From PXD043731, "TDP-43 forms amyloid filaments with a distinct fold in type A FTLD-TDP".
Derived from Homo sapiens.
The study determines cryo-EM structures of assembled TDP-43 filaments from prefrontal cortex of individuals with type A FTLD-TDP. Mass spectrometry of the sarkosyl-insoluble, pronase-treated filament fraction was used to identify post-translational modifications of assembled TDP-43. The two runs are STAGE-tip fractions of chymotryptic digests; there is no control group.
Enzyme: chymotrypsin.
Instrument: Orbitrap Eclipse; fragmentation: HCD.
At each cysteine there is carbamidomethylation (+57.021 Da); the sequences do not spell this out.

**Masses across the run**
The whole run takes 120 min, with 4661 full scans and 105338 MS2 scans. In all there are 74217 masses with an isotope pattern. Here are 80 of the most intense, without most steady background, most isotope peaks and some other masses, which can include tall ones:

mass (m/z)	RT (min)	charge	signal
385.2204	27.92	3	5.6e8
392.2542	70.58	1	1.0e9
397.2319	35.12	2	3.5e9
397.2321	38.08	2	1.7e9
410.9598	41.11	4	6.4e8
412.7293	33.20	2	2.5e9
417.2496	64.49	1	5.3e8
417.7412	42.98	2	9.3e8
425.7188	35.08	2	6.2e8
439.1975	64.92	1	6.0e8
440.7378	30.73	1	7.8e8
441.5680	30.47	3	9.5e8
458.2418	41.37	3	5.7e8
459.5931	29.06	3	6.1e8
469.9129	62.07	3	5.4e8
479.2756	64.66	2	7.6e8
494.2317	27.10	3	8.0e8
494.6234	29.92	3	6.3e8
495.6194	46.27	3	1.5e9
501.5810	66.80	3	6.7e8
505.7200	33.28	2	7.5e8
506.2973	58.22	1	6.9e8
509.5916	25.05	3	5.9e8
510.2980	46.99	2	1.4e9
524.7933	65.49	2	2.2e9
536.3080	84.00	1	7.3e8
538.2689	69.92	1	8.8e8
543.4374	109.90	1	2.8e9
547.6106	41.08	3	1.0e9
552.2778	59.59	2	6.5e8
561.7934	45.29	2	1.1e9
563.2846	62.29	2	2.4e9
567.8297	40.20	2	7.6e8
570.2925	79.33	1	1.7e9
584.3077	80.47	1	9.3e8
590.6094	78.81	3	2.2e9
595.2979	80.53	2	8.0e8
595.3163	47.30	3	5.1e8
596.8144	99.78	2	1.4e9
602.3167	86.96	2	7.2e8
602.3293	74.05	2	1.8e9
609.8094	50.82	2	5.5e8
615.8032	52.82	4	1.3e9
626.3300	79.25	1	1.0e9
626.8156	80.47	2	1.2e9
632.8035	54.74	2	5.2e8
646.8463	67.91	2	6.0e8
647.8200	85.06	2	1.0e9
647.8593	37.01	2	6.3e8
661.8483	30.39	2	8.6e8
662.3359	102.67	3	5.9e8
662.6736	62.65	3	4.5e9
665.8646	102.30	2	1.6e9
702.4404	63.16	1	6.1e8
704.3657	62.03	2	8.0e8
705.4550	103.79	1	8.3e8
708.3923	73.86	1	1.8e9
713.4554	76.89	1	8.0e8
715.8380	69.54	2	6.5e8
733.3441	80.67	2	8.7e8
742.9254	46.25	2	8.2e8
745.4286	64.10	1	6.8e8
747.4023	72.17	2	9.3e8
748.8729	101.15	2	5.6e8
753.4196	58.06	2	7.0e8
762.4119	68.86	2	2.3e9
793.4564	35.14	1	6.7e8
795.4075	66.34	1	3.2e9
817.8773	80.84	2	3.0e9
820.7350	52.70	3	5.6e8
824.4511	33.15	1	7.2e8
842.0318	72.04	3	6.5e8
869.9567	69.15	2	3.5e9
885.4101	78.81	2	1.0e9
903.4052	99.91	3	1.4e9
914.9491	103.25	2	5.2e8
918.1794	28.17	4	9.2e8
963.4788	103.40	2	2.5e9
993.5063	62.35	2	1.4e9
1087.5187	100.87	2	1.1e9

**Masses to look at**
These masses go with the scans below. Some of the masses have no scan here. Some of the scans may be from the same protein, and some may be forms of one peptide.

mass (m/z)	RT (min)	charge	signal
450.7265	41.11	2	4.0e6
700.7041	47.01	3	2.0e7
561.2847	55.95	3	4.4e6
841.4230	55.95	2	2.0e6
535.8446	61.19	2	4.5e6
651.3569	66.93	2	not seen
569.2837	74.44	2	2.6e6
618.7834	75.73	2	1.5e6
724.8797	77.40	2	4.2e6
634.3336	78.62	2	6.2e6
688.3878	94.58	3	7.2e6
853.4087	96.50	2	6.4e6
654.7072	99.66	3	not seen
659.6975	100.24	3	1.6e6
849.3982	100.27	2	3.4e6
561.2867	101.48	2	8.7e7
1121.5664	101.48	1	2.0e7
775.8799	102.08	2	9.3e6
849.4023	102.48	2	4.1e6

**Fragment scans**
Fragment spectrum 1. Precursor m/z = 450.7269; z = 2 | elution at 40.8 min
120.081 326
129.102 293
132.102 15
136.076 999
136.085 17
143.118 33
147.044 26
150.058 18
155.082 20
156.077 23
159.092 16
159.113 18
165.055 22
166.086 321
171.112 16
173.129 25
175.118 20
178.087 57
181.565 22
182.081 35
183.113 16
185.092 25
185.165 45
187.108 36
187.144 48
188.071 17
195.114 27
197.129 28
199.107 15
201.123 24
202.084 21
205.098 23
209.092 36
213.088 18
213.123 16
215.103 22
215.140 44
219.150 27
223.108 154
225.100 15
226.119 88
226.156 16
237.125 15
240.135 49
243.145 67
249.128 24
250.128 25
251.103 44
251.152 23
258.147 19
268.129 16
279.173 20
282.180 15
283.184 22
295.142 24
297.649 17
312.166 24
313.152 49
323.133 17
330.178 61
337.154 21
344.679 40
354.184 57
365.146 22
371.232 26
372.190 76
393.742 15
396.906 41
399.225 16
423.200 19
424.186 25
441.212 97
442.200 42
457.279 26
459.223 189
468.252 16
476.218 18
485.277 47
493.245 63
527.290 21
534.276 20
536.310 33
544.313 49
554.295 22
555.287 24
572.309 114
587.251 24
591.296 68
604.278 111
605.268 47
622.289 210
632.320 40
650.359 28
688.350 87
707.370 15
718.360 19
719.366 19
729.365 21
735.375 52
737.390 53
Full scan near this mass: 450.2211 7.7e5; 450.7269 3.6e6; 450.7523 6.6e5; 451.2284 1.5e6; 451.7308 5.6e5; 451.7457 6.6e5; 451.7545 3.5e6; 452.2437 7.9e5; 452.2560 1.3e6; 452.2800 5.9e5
What each peak is: 166.086 y1+ +F | 279.173 y2+ +I | 536.310 y4+ +KE | 650.359 y5+ +N | 737.390 y6+ +S | 251.103 b2+ +YS | 365.146 b3+ +N | 493.245 b4+ +K | 622.289 b5+ +E | 735.375 b6+ +I | 476.218 b4-NH3+ | 604.278 b5-H2O+ | 605.268 b5-NH3+ | 223.108 a2+ | 337.154 a3+ | 202.084 internal-SN | 240.135 internal-KE-H2O | 258.147 internal-KE | 330.178 internal-SNK | 371.232 internal-KEI | 372.190 internal-NKE | 459.223 internal-SNKE | 485.277 internal-NKEI | 120.081 Imm-F | 136.076 Imm-Y
Putative peptide: YSNKEIF (confidence 0.99)

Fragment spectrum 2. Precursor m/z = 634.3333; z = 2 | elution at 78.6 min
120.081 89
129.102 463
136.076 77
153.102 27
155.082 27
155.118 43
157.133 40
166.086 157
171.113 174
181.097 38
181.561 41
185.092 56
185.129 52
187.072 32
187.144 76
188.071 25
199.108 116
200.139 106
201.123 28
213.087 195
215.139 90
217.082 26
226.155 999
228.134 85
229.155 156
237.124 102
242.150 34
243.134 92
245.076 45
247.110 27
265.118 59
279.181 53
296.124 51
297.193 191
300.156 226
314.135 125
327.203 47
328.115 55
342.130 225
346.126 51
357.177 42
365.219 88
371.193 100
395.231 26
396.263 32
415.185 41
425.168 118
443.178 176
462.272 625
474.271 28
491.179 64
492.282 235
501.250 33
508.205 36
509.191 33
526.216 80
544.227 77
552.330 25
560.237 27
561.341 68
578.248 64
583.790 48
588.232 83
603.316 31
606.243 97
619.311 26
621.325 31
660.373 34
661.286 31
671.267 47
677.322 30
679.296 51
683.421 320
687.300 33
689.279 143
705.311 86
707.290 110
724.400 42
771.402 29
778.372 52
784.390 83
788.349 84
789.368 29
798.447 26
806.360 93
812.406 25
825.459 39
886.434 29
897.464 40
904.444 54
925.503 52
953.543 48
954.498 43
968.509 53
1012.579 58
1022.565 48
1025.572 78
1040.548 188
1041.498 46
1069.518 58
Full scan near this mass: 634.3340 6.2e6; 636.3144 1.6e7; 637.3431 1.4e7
What each peak is: 166.086 y1+ +F | 395.231 y3+ +KT | 492.282 y4+ +P | 621.325 y5+ +E | 784.390 y6+ +Y | 968.509 y8+ +AI | 187.072 b2+ +AD | 300.156 b3+ +L | 371.193 b4+ +A | 474.271 y4-H2O+ | 603.316 y5-H2O+ | 120.081 Imm-F | 136.076 Imm-Y
Putative peptide: ADLAIYEPKTF (confidence 0.90)

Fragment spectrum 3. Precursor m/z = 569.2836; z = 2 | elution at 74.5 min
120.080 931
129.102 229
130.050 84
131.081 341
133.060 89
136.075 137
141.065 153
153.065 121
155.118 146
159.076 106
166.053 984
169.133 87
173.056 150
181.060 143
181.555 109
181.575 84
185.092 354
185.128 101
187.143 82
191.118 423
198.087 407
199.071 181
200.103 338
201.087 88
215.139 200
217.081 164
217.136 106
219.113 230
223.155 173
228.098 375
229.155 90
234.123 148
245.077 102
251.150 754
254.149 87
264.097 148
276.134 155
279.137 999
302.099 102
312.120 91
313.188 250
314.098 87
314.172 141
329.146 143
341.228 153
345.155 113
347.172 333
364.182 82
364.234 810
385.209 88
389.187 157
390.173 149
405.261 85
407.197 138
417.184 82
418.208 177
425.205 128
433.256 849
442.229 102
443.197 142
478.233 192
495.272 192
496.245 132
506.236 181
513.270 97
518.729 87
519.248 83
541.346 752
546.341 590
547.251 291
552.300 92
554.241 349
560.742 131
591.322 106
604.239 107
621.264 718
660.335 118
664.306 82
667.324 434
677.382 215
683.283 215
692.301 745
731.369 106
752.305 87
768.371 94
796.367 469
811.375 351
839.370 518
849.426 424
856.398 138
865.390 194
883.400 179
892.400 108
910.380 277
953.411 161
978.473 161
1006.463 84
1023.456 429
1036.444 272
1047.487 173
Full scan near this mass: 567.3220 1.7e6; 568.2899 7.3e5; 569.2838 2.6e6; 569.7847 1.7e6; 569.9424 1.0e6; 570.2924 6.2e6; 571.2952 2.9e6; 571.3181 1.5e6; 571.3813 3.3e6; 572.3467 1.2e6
What each peak is: 166.053 y1+ +M[+15.9949] | 279.137 y2+ +L | 407.197 y3+ +Q | 478.233 y4+ +A | 591.322 y5+ +I | 219.113 b2+ +AF | 347.172 b3+ +Q | 418.208 b4+ +A | 547.251 b5+ +E | 660.335 b6+ +I | 731.369 b7+ +A | 215.139 y2-CH4SO+ | 389.187 y3-H2O+ | 390.173 y3-NH3+ | 191.118 a2+ | 313.188 internal-IAQ | 314.172 internal-AEI | 329.146 internal-QAE | 385.209 internal-AEIA | 442.229 internal-QAEI | 120.080 Imm-F
Putative peptide: AFQAEIAQLM[+15.9949] (confidence 0.99)

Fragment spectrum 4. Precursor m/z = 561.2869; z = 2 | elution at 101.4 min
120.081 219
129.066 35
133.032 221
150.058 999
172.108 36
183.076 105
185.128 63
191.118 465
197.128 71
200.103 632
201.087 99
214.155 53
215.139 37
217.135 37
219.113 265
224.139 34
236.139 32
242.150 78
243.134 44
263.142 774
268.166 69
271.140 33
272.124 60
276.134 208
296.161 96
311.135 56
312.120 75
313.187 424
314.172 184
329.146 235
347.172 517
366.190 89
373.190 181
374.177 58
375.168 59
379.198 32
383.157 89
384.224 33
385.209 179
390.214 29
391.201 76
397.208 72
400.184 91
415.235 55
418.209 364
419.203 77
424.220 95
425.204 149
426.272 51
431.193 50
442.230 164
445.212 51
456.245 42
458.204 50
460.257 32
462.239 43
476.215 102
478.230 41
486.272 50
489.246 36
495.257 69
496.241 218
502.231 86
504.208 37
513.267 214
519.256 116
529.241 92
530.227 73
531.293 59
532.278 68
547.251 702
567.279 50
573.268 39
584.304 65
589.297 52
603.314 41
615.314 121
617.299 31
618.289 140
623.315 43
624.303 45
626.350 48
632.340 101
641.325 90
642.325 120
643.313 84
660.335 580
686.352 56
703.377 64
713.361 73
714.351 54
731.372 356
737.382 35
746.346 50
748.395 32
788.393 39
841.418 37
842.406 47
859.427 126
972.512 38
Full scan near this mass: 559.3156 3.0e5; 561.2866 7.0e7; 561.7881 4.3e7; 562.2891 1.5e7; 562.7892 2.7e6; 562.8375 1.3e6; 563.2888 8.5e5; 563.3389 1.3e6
Relative to scan 3, the neutral mass is about 15.99 Da lighter. The peaks in common include that scan's b2+, b3+, b4+, b5+, b6+ and b7+. Moved by the same mass: that scan's y1+ to 150.058, y2+ to 263.142, y3+ to 391.201, y4+ to 462.239.
What each peak is: 150.058 y1+ +M | 263.142 y2+ +L | 391.201 y3+ +Q | 462.239 y4+ +A | 219.113 b2+ +AF | 347.172 b3+ +Q | 418.209 b4+ +A | 547.251 b5+ +E | 660.335 b6+ +I | 731.372 b7+ +A | 859.427 b8+ +Q | 972.512 b9+ +L | 373.190 y3-H2O+ | 374.177 y3-NH3+ | 445.212 y4-NH3+ | 686.352 y6-H2O+ | 529.241 b5-H2O+ | 530.227 b5-NH3+ | 642.325 b6-H2O+ | 643.313 b6-NH3+ | 713.361 b7-H2O+ | 714.351 b7-NH3+ | 841.418 b8-H2O+ | 842.406 b8-NH3+ | 191.118 a2+ | 390.214 a4+ | 519.256 a5+ | 632.340 a6+ | 703.377 a7+ | 172.108 internal-QA-CO | 183.076 internal-AE-H2O | 185.128 internal-IA | 200.103 internal-QA | 201.087 internal-AE | 214.155 internal-QL-CO | 215.139 internal-EI-CO | 242.150 internal-QL | 243.134 internal-EI | 276.134 internal-FQ | 296.161 internal-AEI-H2O | 311.135 internal-QAE-H2O | 313.187 internal-IAQ | 314.172 internal-AEI | 329.146 internal-QAE | 385.209 internal-AEIA | 426.272 internal-IAQL | 442.230 internal-QAEI | 476.215 internal-FQAE | 120.081 Imm-F
Putative peptide: AFQAEIAQLM (confidence 0.99)

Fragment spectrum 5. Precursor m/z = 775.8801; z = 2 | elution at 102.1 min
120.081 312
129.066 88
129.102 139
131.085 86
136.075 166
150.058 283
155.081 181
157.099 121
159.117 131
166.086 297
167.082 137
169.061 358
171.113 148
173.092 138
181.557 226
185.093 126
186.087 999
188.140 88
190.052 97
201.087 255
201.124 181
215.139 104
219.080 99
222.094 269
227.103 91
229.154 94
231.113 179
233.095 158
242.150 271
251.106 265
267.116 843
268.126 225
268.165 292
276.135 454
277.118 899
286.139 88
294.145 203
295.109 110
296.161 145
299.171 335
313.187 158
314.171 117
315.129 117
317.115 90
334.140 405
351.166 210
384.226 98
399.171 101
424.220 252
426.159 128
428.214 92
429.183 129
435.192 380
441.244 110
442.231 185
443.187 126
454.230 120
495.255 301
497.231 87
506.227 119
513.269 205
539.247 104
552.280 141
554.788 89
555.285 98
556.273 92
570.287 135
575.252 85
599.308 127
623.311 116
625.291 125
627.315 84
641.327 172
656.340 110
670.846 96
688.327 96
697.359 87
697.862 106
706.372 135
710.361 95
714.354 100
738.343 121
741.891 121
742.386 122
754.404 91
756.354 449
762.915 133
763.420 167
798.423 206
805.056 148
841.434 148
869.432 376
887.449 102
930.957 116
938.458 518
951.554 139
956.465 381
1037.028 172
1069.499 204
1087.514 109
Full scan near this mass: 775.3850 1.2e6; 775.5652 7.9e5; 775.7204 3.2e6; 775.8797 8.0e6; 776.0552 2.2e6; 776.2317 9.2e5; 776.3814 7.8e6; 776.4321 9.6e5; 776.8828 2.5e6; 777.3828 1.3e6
What each peak is: 166.086 y1+ +F | 294.145 y2+ +Q | 351.166 y3+ +G | 201.087 b2+ +EA | 314.171 b3+ +L | 442.231 b4+ +Q | 513.269 b5+ +A | 570.287 b6+ +G | 641.327 b7+ +A | 756.354 b8+ +D | 869.432 b9+ +I | 956.465 b10+ +S | 1087.514 b11+ +M | 276.135 y2-H2O+ | 277.118 y2-NH3+ | 334.140 y3-NH3+ | 296.161 b3-H2O+ | 424.220 b4-H2O+ | 495.255 b5-H2O+ | 552.280 b6-H2O+ | 623.311 b7-H2O+ | 738.343 b8-H2O+ | 938.458 b10-H2O+ | 1069.499 b11-H2O+ | 173.092 a2+ | 299.171 internal-IGQ | 313.187 internal-ALQ | 315.129 internal-AGAD | 384.226 internal-ALQA | 120.081 Imm-F
Putative peptide: EALQAGADISMIGQF (confidence 0.99)

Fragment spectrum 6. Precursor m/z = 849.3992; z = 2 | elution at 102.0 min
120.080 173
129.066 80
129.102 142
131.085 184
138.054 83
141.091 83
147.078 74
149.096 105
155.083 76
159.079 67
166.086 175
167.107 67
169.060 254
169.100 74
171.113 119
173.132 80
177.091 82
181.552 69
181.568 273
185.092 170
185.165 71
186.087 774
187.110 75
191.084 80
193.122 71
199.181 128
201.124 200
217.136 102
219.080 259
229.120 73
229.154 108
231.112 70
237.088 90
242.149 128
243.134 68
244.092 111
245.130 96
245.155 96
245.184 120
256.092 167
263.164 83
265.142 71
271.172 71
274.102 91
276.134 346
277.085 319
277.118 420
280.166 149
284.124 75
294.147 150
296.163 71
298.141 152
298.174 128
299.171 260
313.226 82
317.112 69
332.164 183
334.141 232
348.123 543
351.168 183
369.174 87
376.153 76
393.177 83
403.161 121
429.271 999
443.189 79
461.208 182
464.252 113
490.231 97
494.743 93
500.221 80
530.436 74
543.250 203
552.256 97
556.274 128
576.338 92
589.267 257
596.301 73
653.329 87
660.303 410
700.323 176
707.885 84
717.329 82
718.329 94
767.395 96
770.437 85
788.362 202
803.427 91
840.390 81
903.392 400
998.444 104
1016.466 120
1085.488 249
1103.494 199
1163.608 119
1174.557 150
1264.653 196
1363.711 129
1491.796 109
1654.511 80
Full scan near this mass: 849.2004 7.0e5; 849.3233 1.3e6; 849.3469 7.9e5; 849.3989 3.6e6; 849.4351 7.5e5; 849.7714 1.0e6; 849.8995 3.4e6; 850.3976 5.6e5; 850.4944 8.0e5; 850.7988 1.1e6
Compared with scan 5, this peptide measures about 147.04 Da heavier. The peaks in common include that scan's y1+, y2+ and y3+. Moved by the same mass: that scan's b2+ to 348.123 (b3+ here), b3+ to 461.208 (b4+ here), b4+ to 589.267 (b5+ here), b5+ to 660.303 (b6+ here), b6+ to 717.329 (b7+ here).
What each peak is: 166.086 y1+ +F | 294.147 y2+ +Q | 351.168 y3+ +G | 464.252 y4+ +I | 277.085 b2+ +M[+15.9949]E | 348.123 b3+ +A | 461.208 b4+ +L | 589.267 b5+ +Q | 660.303 b6+ +A | 717.329 b7+ +G | 788.362 b8+ +A | 903.392 b9+ +D | 1016.466 b10+ +I | 1103.494 b11+ +S | 276.134 y2-H2O+ | 277.118 y2-NH3+ | 334.141 y3-NH3+ | 284.124 b3-CH4SO+ | 443.189 b4-H2O+ | 596.301 b6-CH4SO+ | 653.329 b7-CH4SO+ | 1085.488 b11-H2O+ | 840.390 prec-H2O++ | 244.092 internal-GAD | 299.171 internal-IGQ | 332.164 internal-ISM | 120.080 Imm-F
Putative peptide: M[+15.9949]EALQAGADISMIGQF (confidence 0.99)

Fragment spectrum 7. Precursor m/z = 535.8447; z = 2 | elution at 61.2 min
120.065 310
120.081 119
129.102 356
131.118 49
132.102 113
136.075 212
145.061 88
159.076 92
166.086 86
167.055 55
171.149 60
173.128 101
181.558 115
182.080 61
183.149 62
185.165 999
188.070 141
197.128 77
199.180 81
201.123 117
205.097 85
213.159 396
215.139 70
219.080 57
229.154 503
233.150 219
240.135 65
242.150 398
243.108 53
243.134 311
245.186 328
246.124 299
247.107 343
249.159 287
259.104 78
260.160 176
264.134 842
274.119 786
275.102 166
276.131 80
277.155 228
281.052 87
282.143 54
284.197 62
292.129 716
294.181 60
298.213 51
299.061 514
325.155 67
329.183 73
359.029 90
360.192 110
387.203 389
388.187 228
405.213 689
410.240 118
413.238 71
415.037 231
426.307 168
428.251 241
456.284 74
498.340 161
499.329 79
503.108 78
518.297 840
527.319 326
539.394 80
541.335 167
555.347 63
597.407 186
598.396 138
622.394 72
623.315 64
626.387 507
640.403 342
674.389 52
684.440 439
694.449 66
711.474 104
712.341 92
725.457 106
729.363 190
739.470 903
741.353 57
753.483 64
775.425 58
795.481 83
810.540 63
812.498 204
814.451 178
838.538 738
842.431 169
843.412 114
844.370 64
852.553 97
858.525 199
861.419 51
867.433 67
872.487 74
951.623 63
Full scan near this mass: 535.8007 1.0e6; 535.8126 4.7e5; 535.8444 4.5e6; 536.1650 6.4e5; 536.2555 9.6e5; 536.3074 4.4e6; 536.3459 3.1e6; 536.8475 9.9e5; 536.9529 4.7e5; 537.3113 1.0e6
What each peak is: 120.065 y1+ +T | 233.150 y2+ +I | 858.525 y8+ | 213.159 b2+ +LV | 284.197 b3+ +A | 413.238 b4+ +E | 541.335 b5+ +K | 640.403 b6+ +V | 739.470 b7+ +V | 838.538 b8+ +V | 951.623 b9+ +I | 215.139 y2-H2O+ | 622.394 b6-H2O+ | 185.165 a2+ | 711.474 a7+ | 810.540 a8+ | 298.213 internal-VVV | 329.183 internal-AEK | 426.307 internal-KVVV | 428.251 internal-VAEK | 456.284 internal-EKVV
Putative peptide: LVAEKVVVIT (confidence 0.99)

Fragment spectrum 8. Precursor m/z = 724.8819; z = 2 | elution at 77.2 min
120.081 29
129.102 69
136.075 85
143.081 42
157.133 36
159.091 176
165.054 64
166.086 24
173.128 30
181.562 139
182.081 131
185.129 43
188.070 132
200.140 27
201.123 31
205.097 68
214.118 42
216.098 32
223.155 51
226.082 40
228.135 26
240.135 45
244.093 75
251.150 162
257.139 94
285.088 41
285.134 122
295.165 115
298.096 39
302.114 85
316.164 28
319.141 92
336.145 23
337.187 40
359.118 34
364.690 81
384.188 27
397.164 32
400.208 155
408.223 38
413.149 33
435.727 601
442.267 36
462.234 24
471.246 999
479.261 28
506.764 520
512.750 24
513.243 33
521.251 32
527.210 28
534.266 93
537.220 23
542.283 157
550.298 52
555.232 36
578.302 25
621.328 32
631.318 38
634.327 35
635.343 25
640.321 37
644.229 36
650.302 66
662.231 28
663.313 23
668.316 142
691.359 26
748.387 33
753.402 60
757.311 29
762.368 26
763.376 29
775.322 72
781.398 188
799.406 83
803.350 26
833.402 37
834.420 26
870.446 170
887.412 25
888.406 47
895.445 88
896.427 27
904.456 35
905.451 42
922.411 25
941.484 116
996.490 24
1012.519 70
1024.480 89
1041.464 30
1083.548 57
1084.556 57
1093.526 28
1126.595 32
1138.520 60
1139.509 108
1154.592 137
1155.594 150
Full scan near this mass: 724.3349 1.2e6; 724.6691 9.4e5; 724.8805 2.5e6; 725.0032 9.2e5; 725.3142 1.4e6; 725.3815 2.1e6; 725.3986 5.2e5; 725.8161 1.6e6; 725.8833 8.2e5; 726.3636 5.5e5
What each peak is: 182.081 y1+ +Y | 295.165 y2+ +L | 251.150 b2+ +HL | 534.266 b5+ +PDA | 631.318 b6+ +P | 364.690 b7++ +P | 799.406 b8+ +A | 400.208 b8++ | 870.446 b9+ +A | 435.727 b9++ | 941.484 b10+ +A | 471.246 b10++ | 1012.519 b11+ +A | 506.764 b11++ | 1083.548 b12+ +A | 542.283 b12++ | 1154.592 b13+ +A | 781.398 b8-H2O+ | 223.155 a2+ | 1126.595 a13+ | 143.081 internal-AA | 157.133 internal-AL-CO | 185.129 internal-AL | 214.118 internal-AAA | 240.135 internal-PAA | 337.187 internal-APPA | 408.223 internal-PPAAA | 479.261 internal-PPAAAA | 136.075 Imm-Y | 1084.556 b12+ isotope | 1155.594 b13+ isotope
Putative peptide: HLPDAPPAAAAAALY (confidence 0.99)

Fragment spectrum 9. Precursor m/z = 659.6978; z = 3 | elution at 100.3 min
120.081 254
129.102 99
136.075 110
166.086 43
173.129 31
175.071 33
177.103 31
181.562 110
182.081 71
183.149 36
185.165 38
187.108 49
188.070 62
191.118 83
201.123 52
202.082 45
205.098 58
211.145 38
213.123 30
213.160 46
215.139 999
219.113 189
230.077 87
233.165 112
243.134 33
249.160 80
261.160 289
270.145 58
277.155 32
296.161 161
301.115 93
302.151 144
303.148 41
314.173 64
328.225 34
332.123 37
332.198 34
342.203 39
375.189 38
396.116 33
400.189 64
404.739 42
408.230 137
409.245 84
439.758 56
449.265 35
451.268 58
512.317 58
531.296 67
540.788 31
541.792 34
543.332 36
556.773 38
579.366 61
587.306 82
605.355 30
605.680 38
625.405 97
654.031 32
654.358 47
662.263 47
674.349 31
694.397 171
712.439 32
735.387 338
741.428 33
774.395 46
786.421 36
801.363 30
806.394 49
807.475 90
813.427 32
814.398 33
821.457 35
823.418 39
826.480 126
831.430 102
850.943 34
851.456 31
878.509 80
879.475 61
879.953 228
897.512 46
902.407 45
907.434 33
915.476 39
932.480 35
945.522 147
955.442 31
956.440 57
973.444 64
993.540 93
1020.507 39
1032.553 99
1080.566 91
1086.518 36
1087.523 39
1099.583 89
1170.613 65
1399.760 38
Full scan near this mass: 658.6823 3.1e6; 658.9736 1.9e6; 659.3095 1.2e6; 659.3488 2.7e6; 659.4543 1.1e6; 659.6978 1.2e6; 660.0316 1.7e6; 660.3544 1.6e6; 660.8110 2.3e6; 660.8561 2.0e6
What each peak is: 182.081 y1+ +Y | 451.268 y3+ +IR | 579.366 y4+ +K | 694.397 y5+ +D | 807.475 y6+ +L | 878.509 y7+ +A | 439.758 y7++ | 993.540 y8+ +D | 1080.566 y9+ +S | 540.788 y9++ | 512.317 b4+ | 625.405 b5+ +I | 712.439 b6+ +S | 826.480 b7+ +N | 897.512 b8+ +A | 449.265 b8++ | 1099.583 b10+ +SD | 1170.613 b11+ +A | 191.118 b3-H2O++ | 404.739 b7-H2O++ | 654.031 prec-NH3+++ | 136.075 Imm-Y
Putative peptide: LRELISNASDALDKIRY (confidence 0.99)
Probable co-eluting peptide: SSLSPIPGFTKW (2+, m/z 660.35): 175.071 b2+ | 205.098 y1+ | 375.189 b4+ | 735.387 y6+ | 945.522 y8+ | 1032.553 y9+

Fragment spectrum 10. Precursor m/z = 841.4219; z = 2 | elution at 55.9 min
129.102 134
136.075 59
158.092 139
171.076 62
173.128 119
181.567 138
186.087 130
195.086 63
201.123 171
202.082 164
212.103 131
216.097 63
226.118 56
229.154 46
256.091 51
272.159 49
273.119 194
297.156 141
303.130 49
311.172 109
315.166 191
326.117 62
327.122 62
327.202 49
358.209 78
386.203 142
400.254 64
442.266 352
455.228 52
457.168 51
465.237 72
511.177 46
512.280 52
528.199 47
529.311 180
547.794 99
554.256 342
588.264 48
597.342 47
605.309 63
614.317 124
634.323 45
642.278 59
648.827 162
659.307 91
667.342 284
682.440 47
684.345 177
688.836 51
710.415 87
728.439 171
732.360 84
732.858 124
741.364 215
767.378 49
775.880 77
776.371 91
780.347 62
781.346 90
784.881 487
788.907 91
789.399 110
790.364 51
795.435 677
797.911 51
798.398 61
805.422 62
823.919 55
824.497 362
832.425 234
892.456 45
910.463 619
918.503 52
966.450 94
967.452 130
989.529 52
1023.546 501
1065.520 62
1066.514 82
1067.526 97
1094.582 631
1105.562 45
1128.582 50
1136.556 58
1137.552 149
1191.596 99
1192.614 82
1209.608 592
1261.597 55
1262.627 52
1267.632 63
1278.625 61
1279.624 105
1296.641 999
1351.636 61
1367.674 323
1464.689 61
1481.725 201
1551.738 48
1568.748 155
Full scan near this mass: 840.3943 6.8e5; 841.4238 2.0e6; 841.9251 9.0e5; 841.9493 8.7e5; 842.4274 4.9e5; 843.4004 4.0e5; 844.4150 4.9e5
What each peak is: 554.256 y4+ | 667.342 y5+ +I | 795.435 y6+ +K | 910.463 y7+ +D | 1023.546 y8+ +L | 512.280 y8++ | 1094.582 y9+ +A | 547.794 y9++ | 1209.608 y10+ +D | 605.309 y10++ | 1296.641 y11+ +S | 648.827 y11++ | 1367.674 y12+ +A | 684.345 y12++ | 1481.725 y13+ +N | 741.364 y13++ | 1568.748 y14+ +S | 784.881 y14++ | 201.123 b2+ +IS | 315.166 b3+ +N | 386.203 b4+ +A | 588.264 b6+ +SD | 1128.582 b11+ | 788.907 b14++ +RYE | 892.456 y7-H2O+ | 1191.596 y10-H2O+ | 1278.625 y11-H2O+ | 1279.624 y11-NH3+ | 1464.689 y13-NH3+ | 732.360 y13-H2O++ | 732.858 y13-NH3++ | 1551.738 y14-NH3+ | 775.880 y14-H2O++ | 776.371 y14-NH3++ | 297.156 b3-H2O+ | 455.228 b5-H2O+ | 642.278 b7-NH3+ | 173.128 a2+ | 358.209 a4+ | 832.425 prec-H2O++ | 158.092 internal-NA-CO | 186.087 internal-NA | 202.082 internal-SN | 273.119 internal-SNA | 136.075 Imm-Y
Putative peptide: ISNASDALDKIRYES (confidence 0.99)

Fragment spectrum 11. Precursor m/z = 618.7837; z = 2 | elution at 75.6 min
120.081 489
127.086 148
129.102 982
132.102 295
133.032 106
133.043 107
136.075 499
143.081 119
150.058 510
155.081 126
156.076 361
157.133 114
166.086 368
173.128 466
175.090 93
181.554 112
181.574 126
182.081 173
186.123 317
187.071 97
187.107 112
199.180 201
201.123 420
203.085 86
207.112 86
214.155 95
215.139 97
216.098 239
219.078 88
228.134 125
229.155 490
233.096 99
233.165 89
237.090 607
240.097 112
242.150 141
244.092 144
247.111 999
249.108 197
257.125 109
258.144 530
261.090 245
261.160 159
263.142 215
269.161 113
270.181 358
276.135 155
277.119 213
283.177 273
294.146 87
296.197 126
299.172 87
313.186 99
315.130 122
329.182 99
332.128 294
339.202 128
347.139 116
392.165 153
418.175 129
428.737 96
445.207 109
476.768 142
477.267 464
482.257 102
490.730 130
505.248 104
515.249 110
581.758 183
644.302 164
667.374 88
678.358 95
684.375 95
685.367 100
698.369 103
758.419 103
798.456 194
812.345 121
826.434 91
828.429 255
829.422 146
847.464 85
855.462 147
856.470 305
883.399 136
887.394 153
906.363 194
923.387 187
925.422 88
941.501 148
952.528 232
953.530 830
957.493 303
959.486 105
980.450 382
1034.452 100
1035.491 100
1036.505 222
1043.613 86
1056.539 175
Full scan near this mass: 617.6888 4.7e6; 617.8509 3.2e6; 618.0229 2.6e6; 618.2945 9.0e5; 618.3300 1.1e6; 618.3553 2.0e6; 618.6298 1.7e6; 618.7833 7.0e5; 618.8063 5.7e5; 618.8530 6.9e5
What each peak is: 150.058 y1+ +M | 237.090 y2+ +S | 261.090 b2+ +ME | 332.128 b3+ +A | 445.207 b4+ +L | 644.302 b6+ +QA | 887.394 b9+ +GAD | 219.078 y2-H2O+ | 233.096 a2+
Putative peptide: MEALQAGADISM (confidence 0.90)

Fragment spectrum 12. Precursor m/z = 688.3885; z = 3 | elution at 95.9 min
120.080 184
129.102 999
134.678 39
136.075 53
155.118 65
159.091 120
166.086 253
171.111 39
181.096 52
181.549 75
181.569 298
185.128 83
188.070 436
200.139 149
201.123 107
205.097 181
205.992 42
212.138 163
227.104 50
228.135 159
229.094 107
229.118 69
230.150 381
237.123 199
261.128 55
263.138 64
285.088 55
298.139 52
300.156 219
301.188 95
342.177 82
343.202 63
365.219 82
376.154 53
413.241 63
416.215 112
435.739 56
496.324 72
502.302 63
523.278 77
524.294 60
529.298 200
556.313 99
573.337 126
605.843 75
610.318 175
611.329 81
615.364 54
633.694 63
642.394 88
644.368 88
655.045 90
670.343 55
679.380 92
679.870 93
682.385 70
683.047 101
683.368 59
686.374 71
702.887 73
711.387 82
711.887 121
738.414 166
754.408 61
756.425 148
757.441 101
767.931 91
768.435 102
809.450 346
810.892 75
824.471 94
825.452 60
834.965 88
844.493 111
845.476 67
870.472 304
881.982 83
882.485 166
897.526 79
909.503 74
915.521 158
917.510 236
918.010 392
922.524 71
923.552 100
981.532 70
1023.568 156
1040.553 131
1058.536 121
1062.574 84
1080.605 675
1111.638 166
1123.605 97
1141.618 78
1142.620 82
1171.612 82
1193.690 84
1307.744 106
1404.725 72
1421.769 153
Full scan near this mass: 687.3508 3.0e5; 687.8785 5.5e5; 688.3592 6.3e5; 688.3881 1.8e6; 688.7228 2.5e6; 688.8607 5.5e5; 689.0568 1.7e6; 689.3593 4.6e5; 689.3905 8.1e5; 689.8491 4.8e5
What each peak is: 166.086 y1+ +F | 237.123 y2+ +A | 365.219 y3+ +K | 523.278 y5+ +GT | 610.318 y6+ +S | 738.414 y7+ +K | 809.450 y8+ +A | 922.524 y9+ +I | 1023.568 y10+ +T | 1080.605 y11+ +G | 1193.690 y12+ +L | 1307.744 y13+ +N | 1421.769 y14+ +N | 711.387 y14++ | 767.931 y15++ +I | 824.471 y16++ +L | 881.982 y17++ +D | 917.510 y18++ +A | 230.150 b2+ +TK | 301.188 b3+ +A | 416.215 b4+ +D | 529.298 b5+ +L | 642.394 b6+ +I | 756.425 b7+ +N | 870.472 b8+ +N | 435.739 b8++ | 1040.553 b10+ +LG | 1141.618 b11+ +T | 1062.574 y11-H2O+ | 1404.725 y14-NH3+ | 702.887 y14-NH3++ | 212.138 b2-H2O+ | 1123.605 b11-H2O+ | 682.385 prec-H2O+++ | 171.111 internal-LG | 185.128 internal-IA | 200.139 internal-KA | 201.123 internal-DL-CO | 228.135 internal-IN | 229.094 internal-NN | 229.118 internal-DL | 300.156 internal-ADL | 342.177 internal-INN | 413.241 internal-ADLI | 120.080 Imm-F | 711.887 y14++ isotope | 768.435 y15++ isotope | 882.485 y17++ isotope | 918.010 y18++ isotope | 1142.620 b11+ isotope
Putative peptide: TKADLINNLGTIAKSGTKAF (confidence 0.99)

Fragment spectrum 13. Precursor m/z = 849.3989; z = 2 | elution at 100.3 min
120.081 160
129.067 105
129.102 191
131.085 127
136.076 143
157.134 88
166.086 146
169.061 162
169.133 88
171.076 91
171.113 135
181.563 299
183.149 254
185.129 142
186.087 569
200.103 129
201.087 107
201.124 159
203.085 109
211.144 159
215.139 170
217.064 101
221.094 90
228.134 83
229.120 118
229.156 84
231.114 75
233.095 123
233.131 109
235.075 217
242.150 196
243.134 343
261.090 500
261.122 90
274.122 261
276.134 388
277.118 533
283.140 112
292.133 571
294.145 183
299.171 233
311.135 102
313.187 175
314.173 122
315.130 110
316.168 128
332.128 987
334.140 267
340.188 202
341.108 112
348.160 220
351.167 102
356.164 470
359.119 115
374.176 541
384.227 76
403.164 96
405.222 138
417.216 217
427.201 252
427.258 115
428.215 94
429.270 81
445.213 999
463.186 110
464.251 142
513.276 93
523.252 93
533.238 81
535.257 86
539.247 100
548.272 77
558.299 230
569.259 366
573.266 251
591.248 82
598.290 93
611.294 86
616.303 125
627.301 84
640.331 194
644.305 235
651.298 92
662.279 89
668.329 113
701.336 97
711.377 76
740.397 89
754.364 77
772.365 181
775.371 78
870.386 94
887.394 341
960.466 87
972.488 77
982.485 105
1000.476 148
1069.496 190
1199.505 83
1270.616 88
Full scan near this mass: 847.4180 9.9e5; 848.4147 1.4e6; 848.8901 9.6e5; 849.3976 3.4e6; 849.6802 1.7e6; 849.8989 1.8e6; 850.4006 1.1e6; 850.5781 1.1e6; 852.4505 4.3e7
Same precursor as scan 6, but 2 min earlier. A modification may sit on another residue here, which would move the fragments between the two sites. The peaks in common include scan 6's y1+, y2+, y3+ and y4+.
What each peak is: 166.086 y1+ +F | 294.145 y2+ +Q | 351.167 y3+ +G | 464.251 y4+ +I | 611.294 y5+ +M[+15.9949] | 261.090 b2+ +ME | 332.128 b3+ +A | 445.213 b4+ +L | 573.266 b5+ +Q | 644.305 b6+ +A | 701.336 b7+ +G | 772.365 b8+ +A | 887.394 b9+ +D | 1000.476 b10+ +I | 276.134 y2-H2O+ | 277.118 y2-NH3+ | 334.140 y3-NH3+ | 427.201 b4-H2O+ | 754.364 b8-H2O+ | 1069.496 b11-H2O+ | 233.095 a2+ | 417.216 a4+ | 972.488 a10+ | 200.103 internal-AGA | 299.171 internal-IGQ | 313.187 internal-ALQ | 314.173 internal-EAL | 315.130 internal-AGAD | 348.160 internal-ISM[+15.9949] | 384.227 internal-ALQA | 463.186 internal-DISM[+15.9949] | 120.081 Imm-F
Putative peptide: MEALQAGADISM[+15.9949]IGQF (confidence 0.99)

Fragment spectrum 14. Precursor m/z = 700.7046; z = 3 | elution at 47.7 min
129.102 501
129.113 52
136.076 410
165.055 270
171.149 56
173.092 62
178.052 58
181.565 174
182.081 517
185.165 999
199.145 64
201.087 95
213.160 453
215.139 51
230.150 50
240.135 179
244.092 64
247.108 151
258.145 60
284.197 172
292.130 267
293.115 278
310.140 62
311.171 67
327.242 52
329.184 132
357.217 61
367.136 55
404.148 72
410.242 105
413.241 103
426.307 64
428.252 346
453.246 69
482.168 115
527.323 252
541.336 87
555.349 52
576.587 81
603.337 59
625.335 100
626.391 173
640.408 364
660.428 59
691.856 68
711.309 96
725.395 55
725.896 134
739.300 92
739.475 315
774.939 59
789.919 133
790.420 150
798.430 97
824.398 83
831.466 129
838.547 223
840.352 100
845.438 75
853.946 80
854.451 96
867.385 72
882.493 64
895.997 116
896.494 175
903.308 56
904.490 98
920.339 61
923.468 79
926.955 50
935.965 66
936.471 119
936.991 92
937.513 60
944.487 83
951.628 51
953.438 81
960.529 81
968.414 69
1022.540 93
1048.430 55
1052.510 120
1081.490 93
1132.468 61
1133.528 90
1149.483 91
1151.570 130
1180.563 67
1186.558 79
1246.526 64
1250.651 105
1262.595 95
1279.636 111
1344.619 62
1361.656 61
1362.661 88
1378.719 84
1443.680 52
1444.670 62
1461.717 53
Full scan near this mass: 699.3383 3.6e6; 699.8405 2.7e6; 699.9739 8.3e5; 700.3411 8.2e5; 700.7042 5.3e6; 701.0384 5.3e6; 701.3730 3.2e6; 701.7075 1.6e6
Against scan 7, this peptide measures about 1029.42 Da heavier. Recurring here: that scan's b2+, b3+, b4+, b5+, b6+, b7+, b8+ and b9+. Moved by the same mass: that scan's y1+ to 1149.483 (y9+ here).
What each peak is: 182.081 y1+ +Y | 310.140 y2+ +Q | 920.339 y7+ | 1048.430 y8+ +K | 1149.483 y9+ +T | 1361.656 y11+ +VI | 944.487 y16++ | 213.160 b2+ +LV | 284.197 b3+ +A | 413.241 b4+ +E | 541.336 b5+ +K | 640.408 b6+ +V | 739.475 b7+ +V | 838.547 b8+ +V | 951.628 b9+ +I | 831.466 b15++ | 895.997 b16++ +E | 292.130 y2-H2O+ | 293.115 y2-NH3+ | 903.308 y7-NH3+ | 1132.468 y9-NH3+ | 1344.619 y11-NH3+ | 1443.680 y12-NH3+ | 935.965 y16-NH3++ | 185.165 a2+ | 311.171 internal-AEK-H2O | 327.242 internal-KVV | 329.184 internal-AEK | 357.217 internal-EKV | 367.136 internal-HND | 426.307 internal-KVVV | 428.252 internal-VAEK | 482.168 internal-HNDD | 136.076 Imm-Y | 896.494 b16++ isotope | 936.471 y16-NH3++ isotope | 1362.661 y11+ isotope
Putative peptide: LVAEKVVVITKHNDDEQY (confidence 0.99)

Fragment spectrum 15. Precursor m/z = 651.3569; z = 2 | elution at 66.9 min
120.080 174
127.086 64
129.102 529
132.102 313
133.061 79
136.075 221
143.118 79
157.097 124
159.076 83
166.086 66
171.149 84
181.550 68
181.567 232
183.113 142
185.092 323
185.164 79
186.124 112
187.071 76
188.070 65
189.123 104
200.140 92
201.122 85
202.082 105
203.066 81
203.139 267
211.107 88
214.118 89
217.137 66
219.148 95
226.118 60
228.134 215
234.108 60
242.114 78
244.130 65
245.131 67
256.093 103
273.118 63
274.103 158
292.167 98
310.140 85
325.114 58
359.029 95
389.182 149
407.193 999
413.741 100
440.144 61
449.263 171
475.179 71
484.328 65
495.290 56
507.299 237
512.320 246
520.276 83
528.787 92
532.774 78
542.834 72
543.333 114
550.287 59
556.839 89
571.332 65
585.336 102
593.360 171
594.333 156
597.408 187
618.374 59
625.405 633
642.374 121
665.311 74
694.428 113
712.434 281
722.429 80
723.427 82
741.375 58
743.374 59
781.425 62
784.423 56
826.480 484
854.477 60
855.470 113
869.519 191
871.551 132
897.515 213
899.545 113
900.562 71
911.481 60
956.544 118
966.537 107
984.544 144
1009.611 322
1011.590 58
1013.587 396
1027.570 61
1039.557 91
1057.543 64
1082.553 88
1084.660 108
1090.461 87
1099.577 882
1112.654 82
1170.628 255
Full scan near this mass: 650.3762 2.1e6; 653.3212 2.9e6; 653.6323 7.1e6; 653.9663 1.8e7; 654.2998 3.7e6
What each peak is: 132.102 y1+ +L | 203.139 y2+ +A | 512.320 b4+ | 625.405 b5+ +I | 712.434 b6+ +S | 826.480 b7+ +N | 413.741 b7++ | 897.515 b8+ +A | 449.263 b8++ | 984.544 b9+ +S | 1099.577 b10+ +D | 550.287 b10++ | 1170.628 b11+ +A | 495.290 b4-NH3+ | 694.428 b6-H2O+ | 966.537 b9-H2O+ | 1082.553 b10-NH3+ | 484.328 a4+ | 597.408 a5+ | 869.519 a8+ | 256.093 internal-ASD-H2O | 273.118 internal-SNA | 274.103 internal-ASD
Putative peptide: LRELISNASDAL (confidence 0.50); IRELISNASDAL (confidence 0.50)

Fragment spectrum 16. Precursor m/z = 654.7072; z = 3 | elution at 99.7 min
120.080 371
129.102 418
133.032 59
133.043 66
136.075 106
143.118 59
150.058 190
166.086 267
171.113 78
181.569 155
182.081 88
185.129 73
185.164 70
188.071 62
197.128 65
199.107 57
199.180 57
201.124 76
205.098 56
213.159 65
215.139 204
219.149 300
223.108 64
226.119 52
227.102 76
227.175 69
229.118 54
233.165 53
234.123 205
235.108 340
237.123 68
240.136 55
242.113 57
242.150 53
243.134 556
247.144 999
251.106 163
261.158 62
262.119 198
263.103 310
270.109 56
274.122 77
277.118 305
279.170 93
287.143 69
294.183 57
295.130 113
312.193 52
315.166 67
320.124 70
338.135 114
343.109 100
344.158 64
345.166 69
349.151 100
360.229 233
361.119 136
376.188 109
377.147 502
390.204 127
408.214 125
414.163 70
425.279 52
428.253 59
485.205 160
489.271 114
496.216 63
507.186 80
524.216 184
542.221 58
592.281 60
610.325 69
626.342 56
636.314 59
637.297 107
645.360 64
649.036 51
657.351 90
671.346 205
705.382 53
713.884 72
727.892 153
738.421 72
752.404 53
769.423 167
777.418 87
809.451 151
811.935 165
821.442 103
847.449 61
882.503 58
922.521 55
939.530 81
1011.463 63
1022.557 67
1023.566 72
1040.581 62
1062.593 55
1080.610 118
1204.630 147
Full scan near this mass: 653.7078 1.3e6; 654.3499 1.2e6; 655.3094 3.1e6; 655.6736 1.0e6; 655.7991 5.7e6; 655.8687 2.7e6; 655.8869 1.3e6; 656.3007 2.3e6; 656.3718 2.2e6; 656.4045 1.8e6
Compared with scan 12, the neutral mass is about 101.04 Da lighter. The peaks in common include scan 12's y1+, y2+, y6+, y7+, y8+, y9+, y10+ and y11+. Moved by the same mass: that scan's b4+ to 315.166 (b3+ here), b5+ to 428.253 (b4+ here), b8+ to 769.423 (b7+ here), b10+ to 939.530 (b9+ here), b11+ to 1040.581 (b10+ here).
What each peak is: 166.086 y1+ +F | 237.123 y2+ +A | 610.325 y6+ | 738.421 y7+ +K | 809.451 y8+ +A | 922.521 y9+ +I | 1023.566 y10+ +T | 1080.610 y11+ +G | 315.166 b3+ +KAD | 428.253 b4+ +L | 769.423 b7+ +INN | 882.503 b8+ +L | 939.530 b9+ +G | 1040.581 b10+ +T | 1062.593 y11-H2O+ | 645.360 y13-H2O++ | 752.404 b7-NH3+ | 1022.557 b10-H2O+ | 649.036 prec-NH3+++ | 120.080 Imm-F
Putative peptide: KADLINNLGTIAKSGTKAF (confidence 0.99)

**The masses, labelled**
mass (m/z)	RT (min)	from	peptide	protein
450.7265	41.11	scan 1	YSNKEIF	HSP90AB1 (or a close relative)
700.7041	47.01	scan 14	LVAEKVVVITKHNDDEQY	HSP90AB1
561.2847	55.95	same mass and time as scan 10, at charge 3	ISNASDALDKIRYES	HSP90AB1 (or a close relative)
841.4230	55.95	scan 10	ISNASDALDKIRYES	HSP90AB1 (or a close relative)
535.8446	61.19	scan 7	LVAEKVVVIT	HSP90AB1
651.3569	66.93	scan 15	LRELISNASDAL (I or L uncertain)	HSP90AB1 (or a close relative)
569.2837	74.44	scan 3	AFQAEIAQLM[+15.9949]	HSP90AB1 (or a close relative)
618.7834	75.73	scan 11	MEALQAGADISM	HSP90AB1 (or a close relative)
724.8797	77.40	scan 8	HLPDAPPAAAAAALY	CTNND2
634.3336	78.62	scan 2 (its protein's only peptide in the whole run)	ADLAIYEPKTF	MRPL20 (rests on one peptide)
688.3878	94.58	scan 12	TKADLINNLGTIAKSGTKAF	HSP90AB1 (or a close relative)
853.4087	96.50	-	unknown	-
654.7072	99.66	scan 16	KADLINNLGTIAKSGTKAF	HSP90AB1 (or a close relative)
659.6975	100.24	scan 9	LRELISNASDALDKIRY	HSP90AB1
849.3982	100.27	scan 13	MEALQAGADISM[+15.9949]IGQF	HSP90AB1 (or a close relative)
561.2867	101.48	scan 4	AFQAEIAQLM	HSP90AB1 (or a close relative)
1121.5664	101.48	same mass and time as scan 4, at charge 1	AFQAEIAQLM	HSP90AB1 (or a close relative)
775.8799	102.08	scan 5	EALQAGADISMIGQF	HSP90AB1 (or a close relative)
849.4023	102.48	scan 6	M[+15.9949]EALQAGADISMIGQF	HSP90AB1 (or a close relative)

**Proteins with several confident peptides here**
- Scans 1, 3, 4, 5, 6, 7, 9, 10, 11, 12, 13, 14, 15 and 16: 12 peptides of Heat shock protein HSP 90-beta (HSP90AB1, P08238). These scans cover residues 16-25, 33-58, 94-129 and 138-155 of its 724 residues. 9 of the peptides could also come from a close relative.